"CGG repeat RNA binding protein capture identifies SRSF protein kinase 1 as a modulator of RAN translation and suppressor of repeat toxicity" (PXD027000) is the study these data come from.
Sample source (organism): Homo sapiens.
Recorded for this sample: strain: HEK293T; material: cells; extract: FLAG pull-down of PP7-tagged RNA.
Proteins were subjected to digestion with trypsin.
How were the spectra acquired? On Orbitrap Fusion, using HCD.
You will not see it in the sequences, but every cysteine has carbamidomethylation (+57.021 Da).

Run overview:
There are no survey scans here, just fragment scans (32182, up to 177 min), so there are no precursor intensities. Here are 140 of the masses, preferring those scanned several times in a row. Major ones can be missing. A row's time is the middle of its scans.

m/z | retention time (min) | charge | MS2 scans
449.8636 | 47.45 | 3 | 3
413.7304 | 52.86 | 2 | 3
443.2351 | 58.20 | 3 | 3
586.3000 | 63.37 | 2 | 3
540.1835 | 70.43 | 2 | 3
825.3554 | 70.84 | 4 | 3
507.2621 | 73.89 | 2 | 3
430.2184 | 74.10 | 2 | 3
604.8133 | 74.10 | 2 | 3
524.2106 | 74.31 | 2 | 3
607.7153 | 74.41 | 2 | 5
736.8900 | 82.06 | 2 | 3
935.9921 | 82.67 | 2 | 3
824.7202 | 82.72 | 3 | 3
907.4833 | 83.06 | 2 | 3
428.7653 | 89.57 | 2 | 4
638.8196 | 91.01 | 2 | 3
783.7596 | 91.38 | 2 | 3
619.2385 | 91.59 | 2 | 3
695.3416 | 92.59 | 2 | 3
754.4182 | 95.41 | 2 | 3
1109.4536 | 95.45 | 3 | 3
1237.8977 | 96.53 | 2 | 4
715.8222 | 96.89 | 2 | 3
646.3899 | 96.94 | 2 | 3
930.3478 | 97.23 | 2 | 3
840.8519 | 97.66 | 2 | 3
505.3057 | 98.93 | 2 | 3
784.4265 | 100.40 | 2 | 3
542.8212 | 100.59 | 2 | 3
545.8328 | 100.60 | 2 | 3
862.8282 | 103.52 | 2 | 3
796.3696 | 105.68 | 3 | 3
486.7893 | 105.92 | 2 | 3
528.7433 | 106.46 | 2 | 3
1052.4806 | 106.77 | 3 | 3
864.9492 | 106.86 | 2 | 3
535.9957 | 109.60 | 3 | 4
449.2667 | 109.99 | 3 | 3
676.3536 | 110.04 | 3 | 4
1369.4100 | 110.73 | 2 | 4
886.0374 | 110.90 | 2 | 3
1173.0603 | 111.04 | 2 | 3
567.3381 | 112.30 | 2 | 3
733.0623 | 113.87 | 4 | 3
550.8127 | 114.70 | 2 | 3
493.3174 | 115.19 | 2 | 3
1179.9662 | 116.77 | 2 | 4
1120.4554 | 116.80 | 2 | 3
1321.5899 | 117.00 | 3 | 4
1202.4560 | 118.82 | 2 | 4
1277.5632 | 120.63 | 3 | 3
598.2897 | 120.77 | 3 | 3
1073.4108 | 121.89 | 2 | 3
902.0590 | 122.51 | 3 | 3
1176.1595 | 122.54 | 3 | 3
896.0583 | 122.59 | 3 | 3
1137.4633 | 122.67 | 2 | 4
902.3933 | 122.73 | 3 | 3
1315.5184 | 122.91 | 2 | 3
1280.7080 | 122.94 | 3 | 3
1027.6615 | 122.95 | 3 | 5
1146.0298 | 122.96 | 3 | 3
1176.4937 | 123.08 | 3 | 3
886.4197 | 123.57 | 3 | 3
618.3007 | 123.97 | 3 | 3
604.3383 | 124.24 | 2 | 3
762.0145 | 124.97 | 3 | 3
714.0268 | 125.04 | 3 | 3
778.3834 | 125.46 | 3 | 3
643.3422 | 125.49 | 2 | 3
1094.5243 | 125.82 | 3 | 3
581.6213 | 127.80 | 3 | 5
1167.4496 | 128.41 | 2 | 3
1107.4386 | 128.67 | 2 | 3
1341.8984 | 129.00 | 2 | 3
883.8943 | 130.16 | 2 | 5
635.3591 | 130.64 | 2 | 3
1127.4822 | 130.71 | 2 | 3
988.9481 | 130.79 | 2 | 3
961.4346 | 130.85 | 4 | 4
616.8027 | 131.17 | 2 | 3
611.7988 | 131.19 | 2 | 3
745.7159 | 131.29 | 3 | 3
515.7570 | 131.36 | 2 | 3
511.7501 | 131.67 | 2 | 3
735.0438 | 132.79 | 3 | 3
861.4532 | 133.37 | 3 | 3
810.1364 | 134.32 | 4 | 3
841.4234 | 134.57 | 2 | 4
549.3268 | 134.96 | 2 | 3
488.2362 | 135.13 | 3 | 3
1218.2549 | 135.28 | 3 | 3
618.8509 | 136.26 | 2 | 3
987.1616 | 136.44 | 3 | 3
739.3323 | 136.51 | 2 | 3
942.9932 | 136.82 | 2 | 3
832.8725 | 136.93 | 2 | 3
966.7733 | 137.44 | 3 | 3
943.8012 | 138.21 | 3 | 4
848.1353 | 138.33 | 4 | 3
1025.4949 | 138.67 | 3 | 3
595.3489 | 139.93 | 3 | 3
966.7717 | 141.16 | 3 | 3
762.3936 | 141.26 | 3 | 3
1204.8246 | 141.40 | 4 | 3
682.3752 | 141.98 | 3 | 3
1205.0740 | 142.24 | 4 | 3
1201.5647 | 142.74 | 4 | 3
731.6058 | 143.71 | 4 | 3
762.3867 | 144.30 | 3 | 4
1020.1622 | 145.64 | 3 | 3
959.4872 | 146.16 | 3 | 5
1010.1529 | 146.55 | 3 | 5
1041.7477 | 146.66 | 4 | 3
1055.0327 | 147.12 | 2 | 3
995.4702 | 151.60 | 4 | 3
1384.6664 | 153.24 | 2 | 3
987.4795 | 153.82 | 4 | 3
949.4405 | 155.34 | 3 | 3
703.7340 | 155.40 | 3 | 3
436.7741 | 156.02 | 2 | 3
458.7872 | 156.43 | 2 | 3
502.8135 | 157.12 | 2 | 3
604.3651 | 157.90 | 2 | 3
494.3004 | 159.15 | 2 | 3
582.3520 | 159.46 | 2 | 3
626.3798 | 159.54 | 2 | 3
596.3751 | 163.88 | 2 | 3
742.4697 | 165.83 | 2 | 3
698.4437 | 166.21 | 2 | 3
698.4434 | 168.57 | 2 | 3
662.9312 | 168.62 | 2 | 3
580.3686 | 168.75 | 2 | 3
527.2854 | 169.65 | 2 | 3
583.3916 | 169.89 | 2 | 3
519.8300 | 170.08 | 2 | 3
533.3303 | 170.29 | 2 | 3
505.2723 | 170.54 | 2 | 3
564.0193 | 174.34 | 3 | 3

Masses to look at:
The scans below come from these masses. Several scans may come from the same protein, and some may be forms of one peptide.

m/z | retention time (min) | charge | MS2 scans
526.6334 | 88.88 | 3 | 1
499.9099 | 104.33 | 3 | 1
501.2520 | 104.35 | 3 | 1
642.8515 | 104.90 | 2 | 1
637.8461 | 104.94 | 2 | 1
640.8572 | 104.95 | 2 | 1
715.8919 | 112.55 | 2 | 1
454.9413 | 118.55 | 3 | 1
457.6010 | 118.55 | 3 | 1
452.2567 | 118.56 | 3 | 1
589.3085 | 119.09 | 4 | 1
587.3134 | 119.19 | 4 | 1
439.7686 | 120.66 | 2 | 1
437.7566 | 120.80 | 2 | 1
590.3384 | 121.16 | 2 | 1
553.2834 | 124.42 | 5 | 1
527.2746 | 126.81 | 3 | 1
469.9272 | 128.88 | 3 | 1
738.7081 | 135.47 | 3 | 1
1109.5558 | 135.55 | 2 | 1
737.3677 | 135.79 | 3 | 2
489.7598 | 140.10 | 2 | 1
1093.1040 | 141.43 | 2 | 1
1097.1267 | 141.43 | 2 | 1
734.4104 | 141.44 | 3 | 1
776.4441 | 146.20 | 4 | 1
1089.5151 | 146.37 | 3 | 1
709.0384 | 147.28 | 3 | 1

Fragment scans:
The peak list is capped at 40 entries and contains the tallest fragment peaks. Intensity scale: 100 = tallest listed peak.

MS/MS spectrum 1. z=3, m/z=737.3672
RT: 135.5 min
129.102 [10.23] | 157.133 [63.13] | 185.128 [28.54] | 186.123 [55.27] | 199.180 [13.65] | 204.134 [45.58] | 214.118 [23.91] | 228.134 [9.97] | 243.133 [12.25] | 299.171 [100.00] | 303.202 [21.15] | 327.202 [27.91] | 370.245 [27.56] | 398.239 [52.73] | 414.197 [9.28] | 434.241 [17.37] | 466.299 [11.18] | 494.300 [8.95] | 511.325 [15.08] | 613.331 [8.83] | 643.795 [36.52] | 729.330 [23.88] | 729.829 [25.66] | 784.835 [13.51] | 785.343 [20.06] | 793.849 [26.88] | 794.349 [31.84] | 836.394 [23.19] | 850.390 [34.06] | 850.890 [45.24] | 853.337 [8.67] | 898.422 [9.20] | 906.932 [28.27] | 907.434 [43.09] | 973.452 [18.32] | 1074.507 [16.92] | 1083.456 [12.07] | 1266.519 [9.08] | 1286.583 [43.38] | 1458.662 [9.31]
Fragment assignments:
mz,ion
129.10,y1-H2O+
157.13,a2+
185.13,b2+
186.12,y2-H2O+
204.13,y2+
214.12,internal NV
228.13,internal IN
243.13,internal LE
299.17,b3+
303.20,y3+
327.20,internal INV
370.25,a4+
398.24,b4+
414.20,internal LEGN
434.24,y4+
494.30,b5-NH3+
511.33,b5+
643.80,y11++
729.33,y13++
729.83,y13++ iso1
784.84,y14-H2O++
785.34,y14-NH3++
793.85,y14++
794.35,y14++ iso1
836.39,y7+
850.39,y15++
850.89,y15++ iso1
898.42,y16-NH3++
906.93,y16++
907.43,y16++ iso1
973.45,y8+
1074.51,y9+
1286.58,y11+
Best match: AINVLLEGNPDTHSWEMVGK [almost certain]

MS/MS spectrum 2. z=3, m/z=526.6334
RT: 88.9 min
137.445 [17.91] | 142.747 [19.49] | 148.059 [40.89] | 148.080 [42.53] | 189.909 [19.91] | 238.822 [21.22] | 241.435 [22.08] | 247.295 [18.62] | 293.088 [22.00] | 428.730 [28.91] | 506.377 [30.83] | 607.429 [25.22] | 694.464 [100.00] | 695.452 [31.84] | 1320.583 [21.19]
Fragment assignments:
mz,ion
506.38,y4+
607.43,y5+
694.46,y6+
Best match: HEK(+4.03)EDGAISTIVLR(+6.02) [about even]

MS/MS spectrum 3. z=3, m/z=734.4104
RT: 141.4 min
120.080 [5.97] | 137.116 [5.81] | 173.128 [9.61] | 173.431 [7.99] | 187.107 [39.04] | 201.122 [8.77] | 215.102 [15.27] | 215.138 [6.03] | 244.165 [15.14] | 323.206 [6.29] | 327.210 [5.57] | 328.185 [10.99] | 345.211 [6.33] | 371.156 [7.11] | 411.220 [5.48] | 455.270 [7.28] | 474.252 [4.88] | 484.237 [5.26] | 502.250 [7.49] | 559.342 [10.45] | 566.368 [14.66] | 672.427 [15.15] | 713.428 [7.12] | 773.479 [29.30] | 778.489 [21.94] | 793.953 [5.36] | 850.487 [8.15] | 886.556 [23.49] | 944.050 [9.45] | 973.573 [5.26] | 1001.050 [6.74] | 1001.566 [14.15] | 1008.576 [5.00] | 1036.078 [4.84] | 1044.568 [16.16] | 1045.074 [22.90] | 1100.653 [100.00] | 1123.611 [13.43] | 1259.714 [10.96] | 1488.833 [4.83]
Fragment assignments:
mz,ion
137.12,y1-H2O+
173.13,a2+
201.12,b2+
327.21,y3+
328.19,internal LVD
455.27,y4+
474.25,a5+
484.24,b5-H2O+
502.25,b5+
778.49,y7+
793.95,y14++
850.49,y15++
1001.05,y18++
1008.58,y9+
1044.57,y19++
1045.07,y19++ iso1
1123.61,y10+
1259.71,y11+
Best match: ISDSVLVDIK(+8.01)DTEPLIQTAK(+8.01) [almost certain]

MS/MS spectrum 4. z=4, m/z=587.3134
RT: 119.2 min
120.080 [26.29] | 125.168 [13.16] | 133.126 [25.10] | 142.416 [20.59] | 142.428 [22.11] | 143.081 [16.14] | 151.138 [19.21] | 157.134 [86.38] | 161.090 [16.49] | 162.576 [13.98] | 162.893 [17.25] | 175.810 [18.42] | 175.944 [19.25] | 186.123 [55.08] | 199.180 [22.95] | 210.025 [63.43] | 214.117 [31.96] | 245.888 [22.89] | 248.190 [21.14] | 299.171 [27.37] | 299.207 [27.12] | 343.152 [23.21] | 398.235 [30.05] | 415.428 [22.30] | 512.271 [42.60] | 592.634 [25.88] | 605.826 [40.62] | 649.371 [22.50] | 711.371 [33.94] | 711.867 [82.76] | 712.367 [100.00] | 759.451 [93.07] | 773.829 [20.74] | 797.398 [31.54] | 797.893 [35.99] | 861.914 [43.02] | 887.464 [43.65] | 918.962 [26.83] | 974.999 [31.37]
Compared with scan 1, this peptide measures about 136.14 Da heavier. Recurring here: that scan's b3+ and b4+. Shifted by that mass, divided by the ion's charge: that scan's y11++ to 711.87 (y12++ here), y13++ to 797.40 (y14++ here), y14++ to 861.91 (y15++ here), y16++ to 975.00 (y17++ here).
Fragment assignments:
mz,ion
133.13,y1-H2O+
151.14,y1+
157.13,a2+
299.17,b3+
398.24,b4+
605.83,y10++
711.87,y12++
712.37,y12++ iso1
797.40,y14++
797.89,y14++ iso1
861.91,y15++
975.00,y17++
Best match: AINVLLEGNPDTHSWEMVGK(+4.03)K(+4.03) [highly likely]

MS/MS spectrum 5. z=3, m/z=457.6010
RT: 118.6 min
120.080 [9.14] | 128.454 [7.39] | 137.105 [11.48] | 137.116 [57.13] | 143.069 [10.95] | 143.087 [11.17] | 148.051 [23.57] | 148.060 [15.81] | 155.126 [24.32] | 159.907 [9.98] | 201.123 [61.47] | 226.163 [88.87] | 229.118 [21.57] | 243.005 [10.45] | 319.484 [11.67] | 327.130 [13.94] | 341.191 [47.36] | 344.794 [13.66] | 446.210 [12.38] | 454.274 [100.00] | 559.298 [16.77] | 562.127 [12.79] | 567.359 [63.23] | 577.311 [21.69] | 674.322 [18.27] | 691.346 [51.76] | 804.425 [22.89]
Fragment assignments:
mz,ion
137.12,y1-H2O+
155.13,y1+
201.12,a2+
226.16,y2+
229.12,b2+
327.13,internal PDN
341.19,y3+
454.27,y4+
559.30,b5-H2O+
567.36,y5+
577.31,b5+
674.32,b6-NH3+
691.35,b6+
804.43,b7+
Best match: DIK(+8.01)PDNLLLDAK(+8.01) [almost certain]

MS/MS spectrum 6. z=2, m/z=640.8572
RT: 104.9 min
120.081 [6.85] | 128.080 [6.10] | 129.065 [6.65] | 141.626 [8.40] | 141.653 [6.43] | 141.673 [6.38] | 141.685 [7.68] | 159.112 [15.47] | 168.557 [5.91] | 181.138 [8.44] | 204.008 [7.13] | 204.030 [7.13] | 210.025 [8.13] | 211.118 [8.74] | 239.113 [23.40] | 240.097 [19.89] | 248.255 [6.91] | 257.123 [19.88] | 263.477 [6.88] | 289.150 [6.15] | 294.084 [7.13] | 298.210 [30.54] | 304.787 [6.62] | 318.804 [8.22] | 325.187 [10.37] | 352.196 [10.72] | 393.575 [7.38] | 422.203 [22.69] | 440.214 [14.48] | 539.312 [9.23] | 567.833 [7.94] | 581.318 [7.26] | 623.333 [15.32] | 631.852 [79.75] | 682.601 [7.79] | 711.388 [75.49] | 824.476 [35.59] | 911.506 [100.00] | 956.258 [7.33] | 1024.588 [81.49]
Fragment assignments:
mz,ion
181.14,y1+
239.11,b2-H2O+
240.10,b2-NH3+
257.12,b2+
352.20,b3-H2O+
440.21,b4-NH3+
539.31,y4+
623.33,y5-NH3+
631.85,precursor-H2O++
711.39,y6+
824.48,y7+
911.51,y8+
1024.59,y9+
Best match: QQISLATQMVR(+6.02) [almost certain]

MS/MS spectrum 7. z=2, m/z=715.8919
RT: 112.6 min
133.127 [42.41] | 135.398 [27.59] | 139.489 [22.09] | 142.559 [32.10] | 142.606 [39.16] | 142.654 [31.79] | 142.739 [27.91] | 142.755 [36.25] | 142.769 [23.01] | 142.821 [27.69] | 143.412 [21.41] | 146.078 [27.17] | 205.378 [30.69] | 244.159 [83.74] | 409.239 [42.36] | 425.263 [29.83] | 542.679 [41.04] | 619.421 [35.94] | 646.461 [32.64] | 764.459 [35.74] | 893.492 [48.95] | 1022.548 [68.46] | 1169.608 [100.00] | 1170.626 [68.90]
Fragment assignments:
mz,ion
133.13,y1-H2O+
244.16,b2-H2O+
409.24,b3+
764.46,y6+
893.49,y7+
1022.55,y8+
1169.61,y9+
Best match: EK(+4.03)FEEMIQQIK(+4.03) [more likely than not]

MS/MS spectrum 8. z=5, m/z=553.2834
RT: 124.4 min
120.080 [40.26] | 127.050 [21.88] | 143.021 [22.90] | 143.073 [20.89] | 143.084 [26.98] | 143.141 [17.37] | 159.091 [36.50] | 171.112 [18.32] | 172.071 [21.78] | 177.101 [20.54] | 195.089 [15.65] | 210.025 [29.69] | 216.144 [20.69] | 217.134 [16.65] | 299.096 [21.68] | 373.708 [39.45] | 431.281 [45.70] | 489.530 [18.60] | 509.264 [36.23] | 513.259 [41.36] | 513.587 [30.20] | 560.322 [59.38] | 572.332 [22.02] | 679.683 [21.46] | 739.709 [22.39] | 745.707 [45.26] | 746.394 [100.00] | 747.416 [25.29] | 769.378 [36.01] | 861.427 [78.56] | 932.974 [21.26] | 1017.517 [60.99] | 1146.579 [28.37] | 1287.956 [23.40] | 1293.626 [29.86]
Fragment assignments:
mz,ion
120.08,immonium F
159.09,immonium W
171.11,b2+
172.07,internal GN
195.09,internal GH
216.14,y3++
373.71,y5++
431.28,y3+
509.26,y8++
513.26,y12+++
560.32,y4+
745.71,y18+++
746.39,y5+
769.38,y12++
861.43,y6+
1017.52,y8+
1293.63,y10+
Best match: IGNSGVEEIK(+4.03)GHPFFEGVDWEHIR(+6.02) [highly likely]

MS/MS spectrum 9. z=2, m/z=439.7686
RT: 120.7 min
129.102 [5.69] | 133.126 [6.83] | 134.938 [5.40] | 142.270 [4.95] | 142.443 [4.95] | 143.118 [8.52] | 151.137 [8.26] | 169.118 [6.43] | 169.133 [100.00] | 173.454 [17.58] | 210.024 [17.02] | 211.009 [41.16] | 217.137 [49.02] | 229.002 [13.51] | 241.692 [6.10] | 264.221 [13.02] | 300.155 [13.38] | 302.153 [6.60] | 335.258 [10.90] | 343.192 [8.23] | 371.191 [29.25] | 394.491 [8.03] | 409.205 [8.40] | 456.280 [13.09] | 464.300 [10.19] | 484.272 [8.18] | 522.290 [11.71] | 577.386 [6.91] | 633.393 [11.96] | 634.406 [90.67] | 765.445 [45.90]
Fragment assignments:
mz,ion
133.13,y1-H2O+
151.14,y1+
217.14,a2+
264.22,y2+
300.16,internal GLE
302.15,b3+
335.26,y3+
371.19,internal GLEA
464.30,y4+
577.39,y5+
634.41,y6+
765.45,y7+
Best match: LMGLEALK(+4.03) [almost certain]

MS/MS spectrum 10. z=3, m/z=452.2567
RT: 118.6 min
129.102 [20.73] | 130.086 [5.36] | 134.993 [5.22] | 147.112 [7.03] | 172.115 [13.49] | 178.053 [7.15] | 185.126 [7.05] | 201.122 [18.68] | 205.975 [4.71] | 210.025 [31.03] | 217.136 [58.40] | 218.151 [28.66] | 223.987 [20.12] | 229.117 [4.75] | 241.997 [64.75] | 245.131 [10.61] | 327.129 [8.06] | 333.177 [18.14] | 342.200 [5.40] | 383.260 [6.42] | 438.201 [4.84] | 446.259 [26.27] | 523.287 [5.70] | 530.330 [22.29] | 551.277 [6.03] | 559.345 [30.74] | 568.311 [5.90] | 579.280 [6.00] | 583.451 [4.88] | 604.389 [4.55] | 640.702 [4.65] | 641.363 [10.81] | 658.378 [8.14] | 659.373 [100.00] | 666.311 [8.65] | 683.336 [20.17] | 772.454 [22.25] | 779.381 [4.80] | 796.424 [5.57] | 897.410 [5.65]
Fragment assignments:
mz,ion
129.10,y1-H2O+
130.09,y1-NH3+
147.11,y1+
201.12,a2+
218.15,y2+
229.12,b2+
327.13,internal PDN
333.18,y3+
342.20,internal LLD
446.26,y4+
551.28,b5-H2O+
559.35,y5+
666.31,b6-NH3+
683.34,b6+
779.38,b7-NH3+
796.42,b7+
Best match: DIKPDNLLLDAK [almost certain]

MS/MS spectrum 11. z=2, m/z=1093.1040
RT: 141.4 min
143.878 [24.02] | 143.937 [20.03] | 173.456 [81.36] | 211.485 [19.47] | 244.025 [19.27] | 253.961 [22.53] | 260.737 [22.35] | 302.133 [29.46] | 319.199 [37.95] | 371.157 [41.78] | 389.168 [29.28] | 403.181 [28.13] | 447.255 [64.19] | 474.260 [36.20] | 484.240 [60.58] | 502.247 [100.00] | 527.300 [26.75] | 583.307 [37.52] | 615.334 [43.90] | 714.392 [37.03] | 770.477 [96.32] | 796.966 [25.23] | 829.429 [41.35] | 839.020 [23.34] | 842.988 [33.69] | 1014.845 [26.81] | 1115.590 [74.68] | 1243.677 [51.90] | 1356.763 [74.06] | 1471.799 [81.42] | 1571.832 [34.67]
Fragment assignments:
mz,ion
302.13,internal DSV
319.20,y3+
389.17,internal SDSV
403.18,b4+
447.26,y4+
484.24,b5-H2O+
502.25,b5+
527.30,b10-NH3++
615.33,b6+
714.39,b7+
770.48,y7+
829.43,b8+
1115.59,y10+
1243.68,y11+
1356.76,y12+
1471.80,y13+
Best match: ISDSVLVDIKDTEPLIQTAK [almost certain]

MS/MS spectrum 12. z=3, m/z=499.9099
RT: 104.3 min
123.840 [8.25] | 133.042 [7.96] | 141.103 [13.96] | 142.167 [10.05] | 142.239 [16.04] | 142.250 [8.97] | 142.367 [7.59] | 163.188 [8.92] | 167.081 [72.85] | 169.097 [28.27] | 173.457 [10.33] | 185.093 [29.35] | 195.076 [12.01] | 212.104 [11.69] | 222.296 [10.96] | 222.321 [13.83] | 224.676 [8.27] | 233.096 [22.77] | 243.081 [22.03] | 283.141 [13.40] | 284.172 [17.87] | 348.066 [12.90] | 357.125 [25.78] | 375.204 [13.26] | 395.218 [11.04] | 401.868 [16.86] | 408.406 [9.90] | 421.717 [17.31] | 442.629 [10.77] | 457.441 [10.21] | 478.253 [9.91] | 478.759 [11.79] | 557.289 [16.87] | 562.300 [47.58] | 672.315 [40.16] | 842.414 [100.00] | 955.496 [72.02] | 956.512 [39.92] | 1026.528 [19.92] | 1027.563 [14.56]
Fragment assignments:
mz,ion
133.04,immonium C(cam)
141.10,internal PA-CO
169.10,internal PA
212.10,internal NP
233.10,a2+
243.08,b2-H2O+
283.14,internal NPA
284.17,y2+
357.13,b3-H2O+
375.20,y10+++
421.72,y7++
478.25,y8++
557.29,y4+
562.30,y10++
672.32,y5+
842.41,y7+
955.50,y8+
1026.53,y9+
Best match: EMNPALGIDCLHK [almost certain]

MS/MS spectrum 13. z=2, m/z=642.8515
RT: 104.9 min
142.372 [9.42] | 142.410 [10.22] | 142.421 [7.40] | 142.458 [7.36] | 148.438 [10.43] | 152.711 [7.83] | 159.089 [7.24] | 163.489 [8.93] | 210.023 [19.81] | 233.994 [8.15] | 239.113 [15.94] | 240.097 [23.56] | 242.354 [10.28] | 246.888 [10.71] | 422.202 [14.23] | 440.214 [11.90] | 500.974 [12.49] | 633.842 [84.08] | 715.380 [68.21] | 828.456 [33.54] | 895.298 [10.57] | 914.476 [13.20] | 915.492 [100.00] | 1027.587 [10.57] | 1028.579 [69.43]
Compared with scan 6, the neutral mass is about 3.99 Da heavier. Moved by the same mass: scan 6's y6+ to 715.38, y7+ to 828.46, y8+ to 915.49, y9+ to 1028.58.
Fragment assignments:
mz,ion
239.11,b2-H2O+
240.10,b2-NH3+
440.21,b4-NH3+
633.84,precursor-H2O++
715.38,y6+
828.46,y7+
915.49,y8+
1028.58,y9+
Best match: QQISLATQMVR(+10.01) [highly likely]

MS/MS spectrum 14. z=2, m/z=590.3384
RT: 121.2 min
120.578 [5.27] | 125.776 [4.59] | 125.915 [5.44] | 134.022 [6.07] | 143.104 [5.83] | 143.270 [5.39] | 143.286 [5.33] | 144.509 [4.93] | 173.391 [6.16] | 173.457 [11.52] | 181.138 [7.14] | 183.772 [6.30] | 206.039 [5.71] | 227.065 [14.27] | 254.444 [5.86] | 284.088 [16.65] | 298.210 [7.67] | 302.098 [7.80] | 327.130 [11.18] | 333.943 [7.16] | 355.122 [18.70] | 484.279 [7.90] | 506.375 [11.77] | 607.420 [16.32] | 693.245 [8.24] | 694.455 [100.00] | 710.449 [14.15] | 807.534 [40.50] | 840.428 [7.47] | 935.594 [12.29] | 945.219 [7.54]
Fragment assignments:
mz,ion
181.14,y1+
227.07,b2-H2O+
284.09,b3-H2O+
302.10,b3+
355.12,b4-H2O+
506.38,y4+
607.42,y5+
694.46,y6+
807.53,y7+
935.59,y9+
Best match: EDGAISTIVLR(+6.02) [almost certain]

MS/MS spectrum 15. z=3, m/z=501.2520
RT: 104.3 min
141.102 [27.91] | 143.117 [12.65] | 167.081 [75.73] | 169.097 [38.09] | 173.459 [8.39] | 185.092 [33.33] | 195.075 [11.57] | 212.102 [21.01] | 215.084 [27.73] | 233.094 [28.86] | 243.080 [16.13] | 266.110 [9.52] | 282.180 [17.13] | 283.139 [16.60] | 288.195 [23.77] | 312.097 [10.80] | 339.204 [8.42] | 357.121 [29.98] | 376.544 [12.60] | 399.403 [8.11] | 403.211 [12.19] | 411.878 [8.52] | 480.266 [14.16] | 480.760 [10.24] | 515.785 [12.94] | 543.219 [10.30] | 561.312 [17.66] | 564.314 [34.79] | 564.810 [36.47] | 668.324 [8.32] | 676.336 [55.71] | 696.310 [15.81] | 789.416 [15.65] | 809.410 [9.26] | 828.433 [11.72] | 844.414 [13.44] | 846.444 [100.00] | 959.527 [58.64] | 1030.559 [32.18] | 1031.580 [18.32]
Against scan 12, this peptide measures about 4.03 Da heavier. Shifted by that mass: that scan's y2+ to 288.20, y4+ to 561.31, y5+ to 676.34, y7+ to 846.44, y8+ to 959.53.
Fragment assignments:
mz,ion
141.10,internal PA-CO
169.10,internal PA
212.10,internal NP
233.09,a2+
243.08,b2-H2O+
282.18,internal PAL
283.14,internal NPA
288.20,y2+
339.20,internal PALG
357.12,b3-H2O+
376.54,y10+++
480.27,y8++
515.79,y9++
543.22,b5+
561.31,y4+
564.31,y10++
676.34,y5+
696.31,b7-NH3+
789.42,y6+
828.43,y7-H2O+
846.44,y7+
959.53,y8+
1030.56,y9+
Best match: EMNPALGIDCLHK(+4.03) [almost certain]

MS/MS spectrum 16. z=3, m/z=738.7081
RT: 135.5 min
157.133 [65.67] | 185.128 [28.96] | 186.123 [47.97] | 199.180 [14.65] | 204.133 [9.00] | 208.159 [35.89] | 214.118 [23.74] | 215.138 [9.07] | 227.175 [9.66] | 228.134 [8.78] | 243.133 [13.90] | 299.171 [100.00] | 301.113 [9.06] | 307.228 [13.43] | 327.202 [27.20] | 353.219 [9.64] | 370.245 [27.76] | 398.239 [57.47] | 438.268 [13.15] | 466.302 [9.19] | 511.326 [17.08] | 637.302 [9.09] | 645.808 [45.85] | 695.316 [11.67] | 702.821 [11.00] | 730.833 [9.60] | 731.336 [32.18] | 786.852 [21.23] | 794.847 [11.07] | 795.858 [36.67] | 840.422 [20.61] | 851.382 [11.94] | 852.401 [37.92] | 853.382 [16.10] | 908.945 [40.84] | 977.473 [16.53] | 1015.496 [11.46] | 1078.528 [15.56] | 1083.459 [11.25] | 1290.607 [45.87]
Relative to scan 1, this peptide measures about 4.02 Da heavier. The peaks in common include that scan's b2+, b3+, b4+ and b5+. Moved by the same mass: scan 1's y2+ to 208.16, y3+ to 307.23, y4+ to 438.27, y7+ to 840.42, y8+ to 977.47.
Fragment assignments:
mz,ion
157.13,a2+
185.13,b2+
186.12,internal NV-CO
199.18,internal LL-CO
208.16,y2+
214.12,internal NV
215.14,internal LE-CO
227.18,internal LL
228.13,internal IN
243.13,internal LE
299.17,b3+
301.11,internal EGN
307.23,y3+
327.20,internal INV
370.25,a4+
398.24,b4+
438.27,y4+
511.33,b5+
637.30,y11-NH3++
645.81,y11++
702.82,y12++
731.34,y13++
786.85,y14-H2O++
795.86,y14++
840.42,y7+
852.40,y15++
908.95,y16++
977.47,y8+
1015.50,y18++
1078.53,y9+
1290.61,y11+
Best match: AINVLLEGNPDTHSWEMVGK(+4.03) [almost certain]

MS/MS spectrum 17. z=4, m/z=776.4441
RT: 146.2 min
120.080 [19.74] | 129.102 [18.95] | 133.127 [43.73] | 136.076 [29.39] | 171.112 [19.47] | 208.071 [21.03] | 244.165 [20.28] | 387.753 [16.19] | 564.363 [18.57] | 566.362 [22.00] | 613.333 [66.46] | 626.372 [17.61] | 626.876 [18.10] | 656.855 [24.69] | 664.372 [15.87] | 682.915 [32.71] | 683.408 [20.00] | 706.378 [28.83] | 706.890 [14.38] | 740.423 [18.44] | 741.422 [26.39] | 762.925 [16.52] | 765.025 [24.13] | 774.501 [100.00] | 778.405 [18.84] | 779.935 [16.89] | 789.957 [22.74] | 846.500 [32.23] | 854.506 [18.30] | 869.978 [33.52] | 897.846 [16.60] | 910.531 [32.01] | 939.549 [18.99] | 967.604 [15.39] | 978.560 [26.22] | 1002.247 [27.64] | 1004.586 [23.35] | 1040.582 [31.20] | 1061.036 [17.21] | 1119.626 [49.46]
Fragment assignments:
mz,ion
133.13,y1-H2O+
171.11,b2+
387.75,y7++
564.36,y5+
613.33,b11++
626.37,y11++
626.88,y11++ iso1
656.86,b12++
682.92,y12++
706.38,b13++
740.42,y13++
762.93,b14++
774.50,y7+
778.41,b7+
789.96,y14++
846.50,y15++
869.98,b16++
910.53,b8+
939.55,y17++
1004.59,y9+
1040.58,y19++
1119.63,y10+
Best match: VAIEHLDK(+4.03)ISDSVLVDIK(+4.03)DTEPLIQTAK(+4.03) [almost certain]

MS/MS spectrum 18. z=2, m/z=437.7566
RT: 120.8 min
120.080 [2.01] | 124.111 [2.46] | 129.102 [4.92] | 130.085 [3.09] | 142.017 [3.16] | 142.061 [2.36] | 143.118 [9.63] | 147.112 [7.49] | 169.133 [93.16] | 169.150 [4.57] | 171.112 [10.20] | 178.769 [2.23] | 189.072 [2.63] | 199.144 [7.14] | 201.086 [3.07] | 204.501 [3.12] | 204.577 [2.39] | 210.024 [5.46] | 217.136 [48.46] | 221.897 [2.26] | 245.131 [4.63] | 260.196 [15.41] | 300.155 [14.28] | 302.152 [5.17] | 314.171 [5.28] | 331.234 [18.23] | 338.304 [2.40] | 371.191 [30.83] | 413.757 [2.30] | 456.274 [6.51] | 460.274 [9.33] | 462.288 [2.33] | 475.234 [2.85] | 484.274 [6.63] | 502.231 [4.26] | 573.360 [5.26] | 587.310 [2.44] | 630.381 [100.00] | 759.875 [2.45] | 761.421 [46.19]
Against scan 9, this peptide measures about 4.02 Da lighter. The peaks in common include that scan's b3+. Moved by the same mass: that scan's y1+ to 147.11, y2+ to 260.20, y3+ to 331.23, y4+ to 460.27, y5+ to 573.36.
Fragment assignments:
mz,ion
129.10,y1-H2O+
130.09,y1-NH3+
143.12,internal GL-CO
147.11,y1+
171.11,internal GL
201.09,internal EA
217.14,a2+
245.13,b2+
260.20,y2+
300.16,internal GLE
302.15,b3+
314.17,internal LEA
331.23,y3+
371.19,internal GLEA
460.27,y4+
573.36,y5+
630.38,y6+
761.42,y7+
Best match: LMGLEALK [almost certain]

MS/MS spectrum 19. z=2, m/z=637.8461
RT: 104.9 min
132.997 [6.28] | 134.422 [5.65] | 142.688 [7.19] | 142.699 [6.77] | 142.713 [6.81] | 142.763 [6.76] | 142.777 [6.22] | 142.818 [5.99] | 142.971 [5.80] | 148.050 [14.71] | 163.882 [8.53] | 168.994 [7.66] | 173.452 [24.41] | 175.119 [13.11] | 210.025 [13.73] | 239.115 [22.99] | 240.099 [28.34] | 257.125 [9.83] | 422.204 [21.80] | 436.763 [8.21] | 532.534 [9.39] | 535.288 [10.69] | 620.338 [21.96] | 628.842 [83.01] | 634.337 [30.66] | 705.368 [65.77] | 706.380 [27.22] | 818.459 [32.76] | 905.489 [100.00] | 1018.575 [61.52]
Against scan 6, the neutral mass is about 6.02 Da lighter. Recurring here: scan 6's b2+. Moved by the same mass: scan 6's y1+ to 175.12, y6+ to 705.37, y7+ to 818.46, y8+ to 905.49, y9+ to 1018.58.
Fragment assignments:
mz,ion
175.12,y1+
239.12,b2-H2O+
240.10,b2-NH3+
257.13,b2+
628.84,precursor-H2O++
634.34,y5+
705.37,y6+
818.46,y7+
905.49,y8+
1018.58,y9+
Best match: QQISLATQMVR [almost certain]

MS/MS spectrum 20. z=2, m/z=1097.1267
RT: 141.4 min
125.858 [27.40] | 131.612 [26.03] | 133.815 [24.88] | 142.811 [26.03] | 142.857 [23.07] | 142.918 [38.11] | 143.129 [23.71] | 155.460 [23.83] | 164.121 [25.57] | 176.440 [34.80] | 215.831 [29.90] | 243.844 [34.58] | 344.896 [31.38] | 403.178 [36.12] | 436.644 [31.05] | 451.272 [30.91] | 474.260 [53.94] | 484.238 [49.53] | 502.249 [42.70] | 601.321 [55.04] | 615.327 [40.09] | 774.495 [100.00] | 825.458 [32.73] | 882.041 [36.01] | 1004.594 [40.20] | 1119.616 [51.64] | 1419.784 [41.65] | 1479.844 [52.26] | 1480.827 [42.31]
Compared with scan 11, this peptide measures about 8.05 Da heavier. Recurring here: that scan's b4+, b5+ and b6+. Shifted by that mass: that scan's y13+ to 1479.84.
Fragment assignments:
mz,ion
403.18,b4+
484.24,b5-H2O+
502.25,b5+
615.33,b6+
774.50,y7+
1004.59,y9+
1119.62,y10+
1479.84,y13+
Best match: ISDSVLVDIK(+4.03)DTEPLIQTAK(+4.03) [highly likely]

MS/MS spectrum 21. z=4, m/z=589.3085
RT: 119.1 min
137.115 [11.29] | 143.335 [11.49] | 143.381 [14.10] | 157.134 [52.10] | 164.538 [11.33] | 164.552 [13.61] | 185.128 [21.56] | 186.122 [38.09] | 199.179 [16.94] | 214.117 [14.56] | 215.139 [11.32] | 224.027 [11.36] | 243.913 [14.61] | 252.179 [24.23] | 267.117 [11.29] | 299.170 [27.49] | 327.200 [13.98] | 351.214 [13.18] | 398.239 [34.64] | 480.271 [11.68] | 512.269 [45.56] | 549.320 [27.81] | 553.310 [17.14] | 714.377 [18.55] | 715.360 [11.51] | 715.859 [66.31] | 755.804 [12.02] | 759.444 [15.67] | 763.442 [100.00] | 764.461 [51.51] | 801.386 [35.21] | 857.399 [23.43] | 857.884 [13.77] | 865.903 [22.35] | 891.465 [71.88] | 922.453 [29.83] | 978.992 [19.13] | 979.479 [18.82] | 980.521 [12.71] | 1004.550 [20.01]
Relative to scan 4, this peptide measures about 7.98 Da heavier. Recurring here: scan 4's b3+ and b4+. Moved by the same mass, divided by the ion's charge: that scan's y12++ to 715.86, y14++ to 801.39, y15++ to 865.90, y17++ to 978.99.
Fragment assignments:
mz,ion
137.12,y1-H2O+
157.13,a2+
185.13,b2+
299.17,b3+
327.20,internal INV
398.24,b4+
715.86,y12++
801.39,y14++
857.40,y15-NH3++
865.90,y15++
922.45,y16++
978.99,y17++
980.52,y8+
1004.55,b10-NH3+
Best match: AINVLLEGNPDTHSWEMVGK(+8.01)K(+8.01) [highly likely]

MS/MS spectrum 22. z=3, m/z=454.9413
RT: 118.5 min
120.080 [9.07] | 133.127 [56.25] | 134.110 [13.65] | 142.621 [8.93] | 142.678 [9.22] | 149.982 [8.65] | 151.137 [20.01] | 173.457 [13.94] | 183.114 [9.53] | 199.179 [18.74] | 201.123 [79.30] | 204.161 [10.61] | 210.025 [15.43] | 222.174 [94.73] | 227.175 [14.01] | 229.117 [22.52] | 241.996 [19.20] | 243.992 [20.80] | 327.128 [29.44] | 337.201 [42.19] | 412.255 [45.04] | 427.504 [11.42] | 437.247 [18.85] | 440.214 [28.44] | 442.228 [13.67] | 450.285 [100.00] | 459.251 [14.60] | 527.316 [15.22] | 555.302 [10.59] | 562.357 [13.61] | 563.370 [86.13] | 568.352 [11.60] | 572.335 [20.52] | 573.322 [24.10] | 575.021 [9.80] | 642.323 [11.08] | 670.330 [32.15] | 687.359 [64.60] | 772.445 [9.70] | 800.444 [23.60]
Fragment assignments:
mz,ion
133.13,y1-H2O+
134.11,y1-NH3+
151.14,y1+
199.18,internal LL-CO
201.12,a2+
222.17,y2+
227.18,internal LL
229.12,b2+
327.13,internal PDN
337.20,y3+
440.21,internal PDNL
450.29,y4+
459.25,internal K(+4.03)PDN
555.30,b5-H2O+
563.37,y5+
573.32,b5+
670.33,b6-NH3+
687.36,b6+
772.45,a7+
800.44,b7+
Best match: DIK(+4.03)PDNLLLDAK(+4.03) [almost certain]

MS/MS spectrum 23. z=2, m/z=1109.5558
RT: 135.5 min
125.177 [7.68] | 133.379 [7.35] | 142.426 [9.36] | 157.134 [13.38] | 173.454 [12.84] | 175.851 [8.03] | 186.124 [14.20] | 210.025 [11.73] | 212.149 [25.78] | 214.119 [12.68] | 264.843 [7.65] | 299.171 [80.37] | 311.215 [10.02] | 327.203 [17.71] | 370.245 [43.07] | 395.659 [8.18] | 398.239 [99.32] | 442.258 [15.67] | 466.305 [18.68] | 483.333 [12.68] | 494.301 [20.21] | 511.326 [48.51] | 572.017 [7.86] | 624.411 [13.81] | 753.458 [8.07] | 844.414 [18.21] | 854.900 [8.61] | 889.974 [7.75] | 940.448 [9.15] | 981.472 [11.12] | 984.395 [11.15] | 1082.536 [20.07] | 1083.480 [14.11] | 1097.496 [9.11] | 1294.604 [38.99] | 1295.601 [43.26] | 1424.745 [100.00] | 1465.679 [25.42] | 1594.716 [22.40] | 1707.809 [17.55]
Relative to scan 1, the neutral mass is about 8.02 Da heavier. Shared peaks include scan 1's b3+, b4+ and b5+. Moved by the same mass: scan 1's y2+ to 212.15, y3+ to 311.22, y4+ to 442.26, y7+ to 844.41, y8+ to 981.47.
Fragment assignments:
mz,ion
157.13,a2+
186.12,internal NV-CO
212.15,y2+
214.12,internal NV
299.17,b3+
311.22,y3+
327.20,internal INV
370.25,a4+
398.24,b4+
442.26,y4+
483.33,a5+
494.30,b5-NH3+
511.33,b5+
624.41,b6+
753.46,b7+
844.41,y7+
981.47,y8+
1082.54,y9+
1294.60,y11+
1295.60,y11+ iso1
1465.68,y13+
1594.72,y14+
1707.81,y15+
Best match: AINVLLEGNPDTHSWEMVGK(+8.01) [almost certain]

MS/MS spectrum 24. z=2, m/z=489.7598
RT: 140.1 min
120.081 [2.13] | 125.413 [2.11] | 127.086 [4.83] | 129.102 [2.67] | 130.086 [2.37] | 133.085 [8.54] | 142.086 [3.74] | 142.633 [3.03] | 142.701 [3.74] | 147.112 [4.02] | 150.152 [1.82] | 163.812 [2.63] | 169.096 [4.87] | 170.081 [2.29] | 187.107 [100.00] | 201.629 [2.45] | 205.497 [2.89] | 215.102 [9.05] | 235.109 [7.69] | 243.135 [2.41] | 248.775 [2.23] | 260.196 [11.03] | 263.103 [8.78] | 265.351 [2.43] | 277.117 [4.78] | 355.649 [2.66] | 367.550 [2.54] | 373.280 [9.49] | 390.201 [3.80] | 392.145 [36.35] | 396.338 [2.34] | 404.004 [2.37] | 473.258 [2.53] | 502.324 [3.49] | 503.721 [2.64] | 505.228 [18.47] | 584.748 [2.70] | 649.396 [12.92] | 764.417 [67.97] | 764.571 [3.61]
Fragment assignments:
mz,ion
120.08,immonium F
129.10,y1-H2O+
130.09,y1-NH3+
147.11,y1+
187.11,a2+
215.10,b2+
235.11,internal DF-CO
243.14,internal EL
260.20,y2+
263.10,internal DF
277.12,internal FE
373.28,y3+
390.20,internal FEL
392.15,internal DFE
502.32,y4+
505.23,internal DFEL
649.40,y5+
764.42,y6+
Best match: DVDFELIK [almost certain]

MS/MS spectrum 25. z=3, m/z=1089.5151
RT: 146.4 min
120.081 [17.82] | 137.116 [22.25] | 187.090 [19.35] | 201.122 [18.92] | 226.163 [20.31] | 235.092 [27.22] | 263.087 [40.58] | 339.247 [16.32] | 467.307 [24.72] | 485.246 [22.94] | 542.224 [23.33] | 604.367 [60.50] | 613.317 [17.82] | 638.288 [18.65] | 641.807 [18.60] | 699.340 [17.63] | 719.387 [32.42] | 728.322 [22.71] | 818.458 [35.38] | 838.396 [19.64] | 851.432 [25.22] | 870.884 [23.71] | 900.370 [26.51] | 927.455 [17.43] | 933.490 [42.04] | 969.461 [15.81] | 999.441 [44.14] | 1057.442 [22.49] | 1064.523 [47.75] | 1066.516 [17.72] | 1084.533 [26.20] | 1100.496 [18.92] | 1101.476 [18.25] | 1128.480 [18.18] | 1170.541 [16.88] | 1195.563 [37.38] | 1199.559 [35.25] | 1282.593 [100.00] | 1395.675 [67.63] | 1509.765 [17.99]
Fragment assignments:
mz,ion
137.12,y1-H2O+
201.12,internal VT
226.16,y2+
235.09,a2+
263.09,b2+
339.25,y3+
467.31,y4+
542.22,b10-NH3++
604.37,y5+
641.81,y11++
719.39,y6+
728.32,b6+
818.46,y7+
870.88,b17-H2O++
900.37,b8+
933.49,y8+
999.44,b9+
1064.52,y9+
1100.50,b10+
1195.56,y10+
1199.56,b11+
1282.59,y11+
1395.68,y12+
Best match: MMVDK(+8.01)DGDVTVTNDGATILSMMDVDHQIAK(+8.01) [almost certain]

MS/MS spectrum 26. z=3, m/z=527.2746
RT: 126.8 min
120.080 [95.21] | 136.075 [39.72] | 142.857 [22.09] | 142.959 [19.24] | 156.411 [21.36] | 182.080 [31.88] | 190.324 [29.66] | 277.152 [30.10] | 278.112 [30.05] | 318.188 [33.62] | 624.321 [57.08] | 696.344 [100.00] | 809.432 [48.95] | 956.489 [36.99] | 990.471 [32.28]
Fragment assignments:
mz,ion
120.08,immonium F
136.08,immonium Y
278.11,internal NY
318.19,y2+
624.32,b5+
696.34,y5+
809.43,y6+
956.49,y7+
Best match: SK(+8.01)DWVFLNYTYK(+8.01) [highly likely]

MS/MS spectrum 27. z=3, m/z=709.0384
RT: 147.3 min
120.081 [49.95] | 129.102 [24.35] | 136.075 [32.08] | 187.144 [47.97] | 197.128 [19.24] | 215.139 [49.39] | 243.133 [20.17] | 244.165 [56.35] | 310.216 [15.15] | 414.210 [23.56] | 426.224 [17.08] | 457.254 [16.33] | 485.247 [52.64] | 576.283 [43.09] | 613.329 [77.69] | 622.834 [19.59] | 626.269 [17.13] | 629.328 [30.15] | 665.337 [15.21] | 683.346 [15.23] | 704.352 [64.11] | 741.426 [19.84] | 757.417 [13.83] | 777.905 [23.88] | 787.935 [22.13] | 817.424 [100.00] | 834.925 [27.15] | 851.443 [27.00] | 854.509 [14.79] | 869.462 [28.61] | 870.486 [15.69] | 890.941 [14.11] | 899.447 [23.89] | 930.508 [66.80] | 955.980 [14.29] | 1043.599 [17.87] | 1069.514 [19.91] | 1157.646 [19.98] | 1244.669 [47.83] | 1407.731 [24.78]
Fragment assignments:
mz,ion
120.08,immonium F
136.08,immonium Y
187.14,a2+
197.13,b2-H2O+
215.14,b2+
243.13,internal LE
310.22,b3-H2O+
576.28,y4+
622.83,y10++
777.91,y12++
817.42,y6+
834.93,y13++
890.94,y14-NH3++
899.45,y14++
930.51,y7+
955.98,y15++
1043.60,y8+
1157.65,y9+
1244.67,y10+
1407.73,y11+
Best match: LTLENFYSNLILQHEER(+6.02) [almost certain]

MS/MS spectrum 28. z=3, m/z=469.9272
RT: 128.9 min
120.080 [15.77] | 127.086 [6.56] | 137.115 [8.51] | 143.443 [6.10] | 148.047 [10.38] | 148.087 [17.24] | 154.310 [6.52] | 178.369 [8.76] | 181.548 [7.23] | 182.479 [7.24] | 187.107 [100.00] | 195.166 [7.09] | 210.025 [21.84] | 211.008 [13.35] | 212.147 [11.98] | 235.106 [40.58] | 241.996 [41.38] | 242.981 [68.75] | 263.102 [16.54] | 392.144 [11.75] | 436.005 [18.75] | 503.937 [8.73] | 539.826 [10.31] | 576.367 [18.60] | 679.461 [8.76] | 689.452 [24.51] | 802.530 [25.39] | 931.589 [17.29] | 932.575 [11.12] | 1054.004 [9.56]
Relative to scan 24, this peptide measures about 429.25 Da heavier. Shifted by that mass: scan 24's y1+ to 576.37 (y5+ here), y2+ to 689.45 (y6+ here), y3+ to 802.53 (y7+ here), y4+ to 931.59 (y8+ here).
Fragment assignments:
mz,ion
120.08,immonium F
137.12,y1-H2O+
187.11,a2+
212.15,y2+
392.14,internal DFE
539.83,y9++
576.37,y5+
689.45,y6+
802.53,y7+
931.59,y8+
Best match: DVDFELIK(+8.01)VEGK(+8.01) [almost certain]

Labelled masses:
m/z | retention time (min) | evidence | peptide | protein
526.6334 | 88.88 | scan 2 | HEK(+4.03)EDGAISTIVLR(+6.02) (uncertain) | CCT8, if the peptide is right
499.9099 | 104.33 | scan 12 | EMNPALGIDCLHK | CCT5
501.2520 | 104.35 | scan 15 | EMNPALGIDCLHK(+4.03) | CCT5
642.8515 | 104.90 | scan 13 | QQISLATQMVR(+10.01) | CCT5
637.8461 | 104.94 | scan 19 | QQISLATQMVR | CCT5
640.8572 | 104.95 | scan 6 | QQISLATQMVR(+6.02) | CCT5
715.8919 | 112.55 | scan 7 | EK(+4.03)FEEMIQQIK(+4.03) (uncertain) | CCT5, if the peptide is right
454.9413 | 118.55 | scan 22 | DIK(+4.03)PDNLLLDAK(+4.03) | STK38L
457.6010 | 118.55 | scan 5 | DIK(+8.01)PDNLLLDAK(+8.01) | STK38L
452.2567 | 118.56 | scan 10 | DIKPDNLLLDAK | STK38L
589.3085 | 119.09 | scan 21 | AINVLLEGNPDTHSWEMVGK(+8.01)K(+8.01) | UBAP2L
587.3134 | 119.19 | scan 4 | AINVLLEGNPDTHSWEMVGK(+4.03)K(+4.03) | UBAP2L
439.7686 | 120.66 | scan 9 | LMGLEALK(+4.03) | CCT5
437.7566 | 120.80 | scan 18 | LMGLEALK | CCT5
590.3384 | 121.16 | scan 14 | EDGAISTIVLR(+6.02) | CCT8
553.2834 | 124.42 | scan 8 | IGNSGVEEIK(+4.03)GHPFFEGVDWEHIR(+6.02) | STK38L
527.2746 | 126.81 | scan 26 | SK(+8.01)DWVFLNYTYK(+8.01) | STK38L
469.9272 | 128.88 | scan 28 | DVDFELIK(+8.01)VEGK(+8.01) | CCT5
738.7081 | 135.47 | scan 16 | AINVLLEGNPDTHSWEMVGK(+4.03) | UBAP2L
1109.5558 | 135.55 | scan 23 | AINVLLEGNPDTHSWEMVGK(+8.01) | UBAP2L
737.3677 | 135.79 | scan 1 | AINVLLEGNPDTHSWEMVGK | UBAP2L
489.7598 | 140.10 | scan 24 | DVDFELIK | CCT5
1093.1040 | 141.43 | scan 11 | ISDSVLVDIKDTEPLIQTAK | CCT5
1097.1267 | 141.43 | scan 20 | ISDSVLVDIK(+4.03)DTEPLIQTAK(+4.03) | CCT5
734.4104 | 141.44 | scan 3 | ISDSVLVDIK(+8.01)DTEPLIQTAK(+8.01) | CCT5
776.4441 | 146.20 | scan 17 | VAIEHLDK(+4.03)ISDSVLVDIK(+4.03)DTEPLIQTAK(+4.03) | CCT5
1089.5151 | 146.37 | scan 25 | MMVDK(+8.01)DGDVTVTNDGATILSMMDVDHQIAK(+8.01) | CCT5
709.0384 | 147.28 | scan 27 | LTLENFYSNLILQHEER(+6.02) | STK38L

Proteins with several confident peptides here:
- Scans 1, 4, 16, 21 and 23: 2 peptides of Ubiquitin-associated protein 2-like (UBAP2L, Q14157). These scans cover residues 82-102 of its 1087 residues.
- Scans 3, 6, 9, 11, 12, 13, 15, 17, 18, 19, 20, 24, 25 and 28: 8 peptides of T-complex protein 1 subunit epsilon (CCT5, P48643). These scans cover residues 28-35, 60-89, 143-170, 203-214, 484-496 and 515-525 of its 541 residues. Scan 7 may belong here too.
- Scans 5, 8, 10, 22, 26 and 27: 4 peptides of Serine/threonine-protein kinase 38-like (STK38L, Q9Y2H1). These scans cover residues 26-42, 213-224, 369-392 and 433-444 of its 464 residues.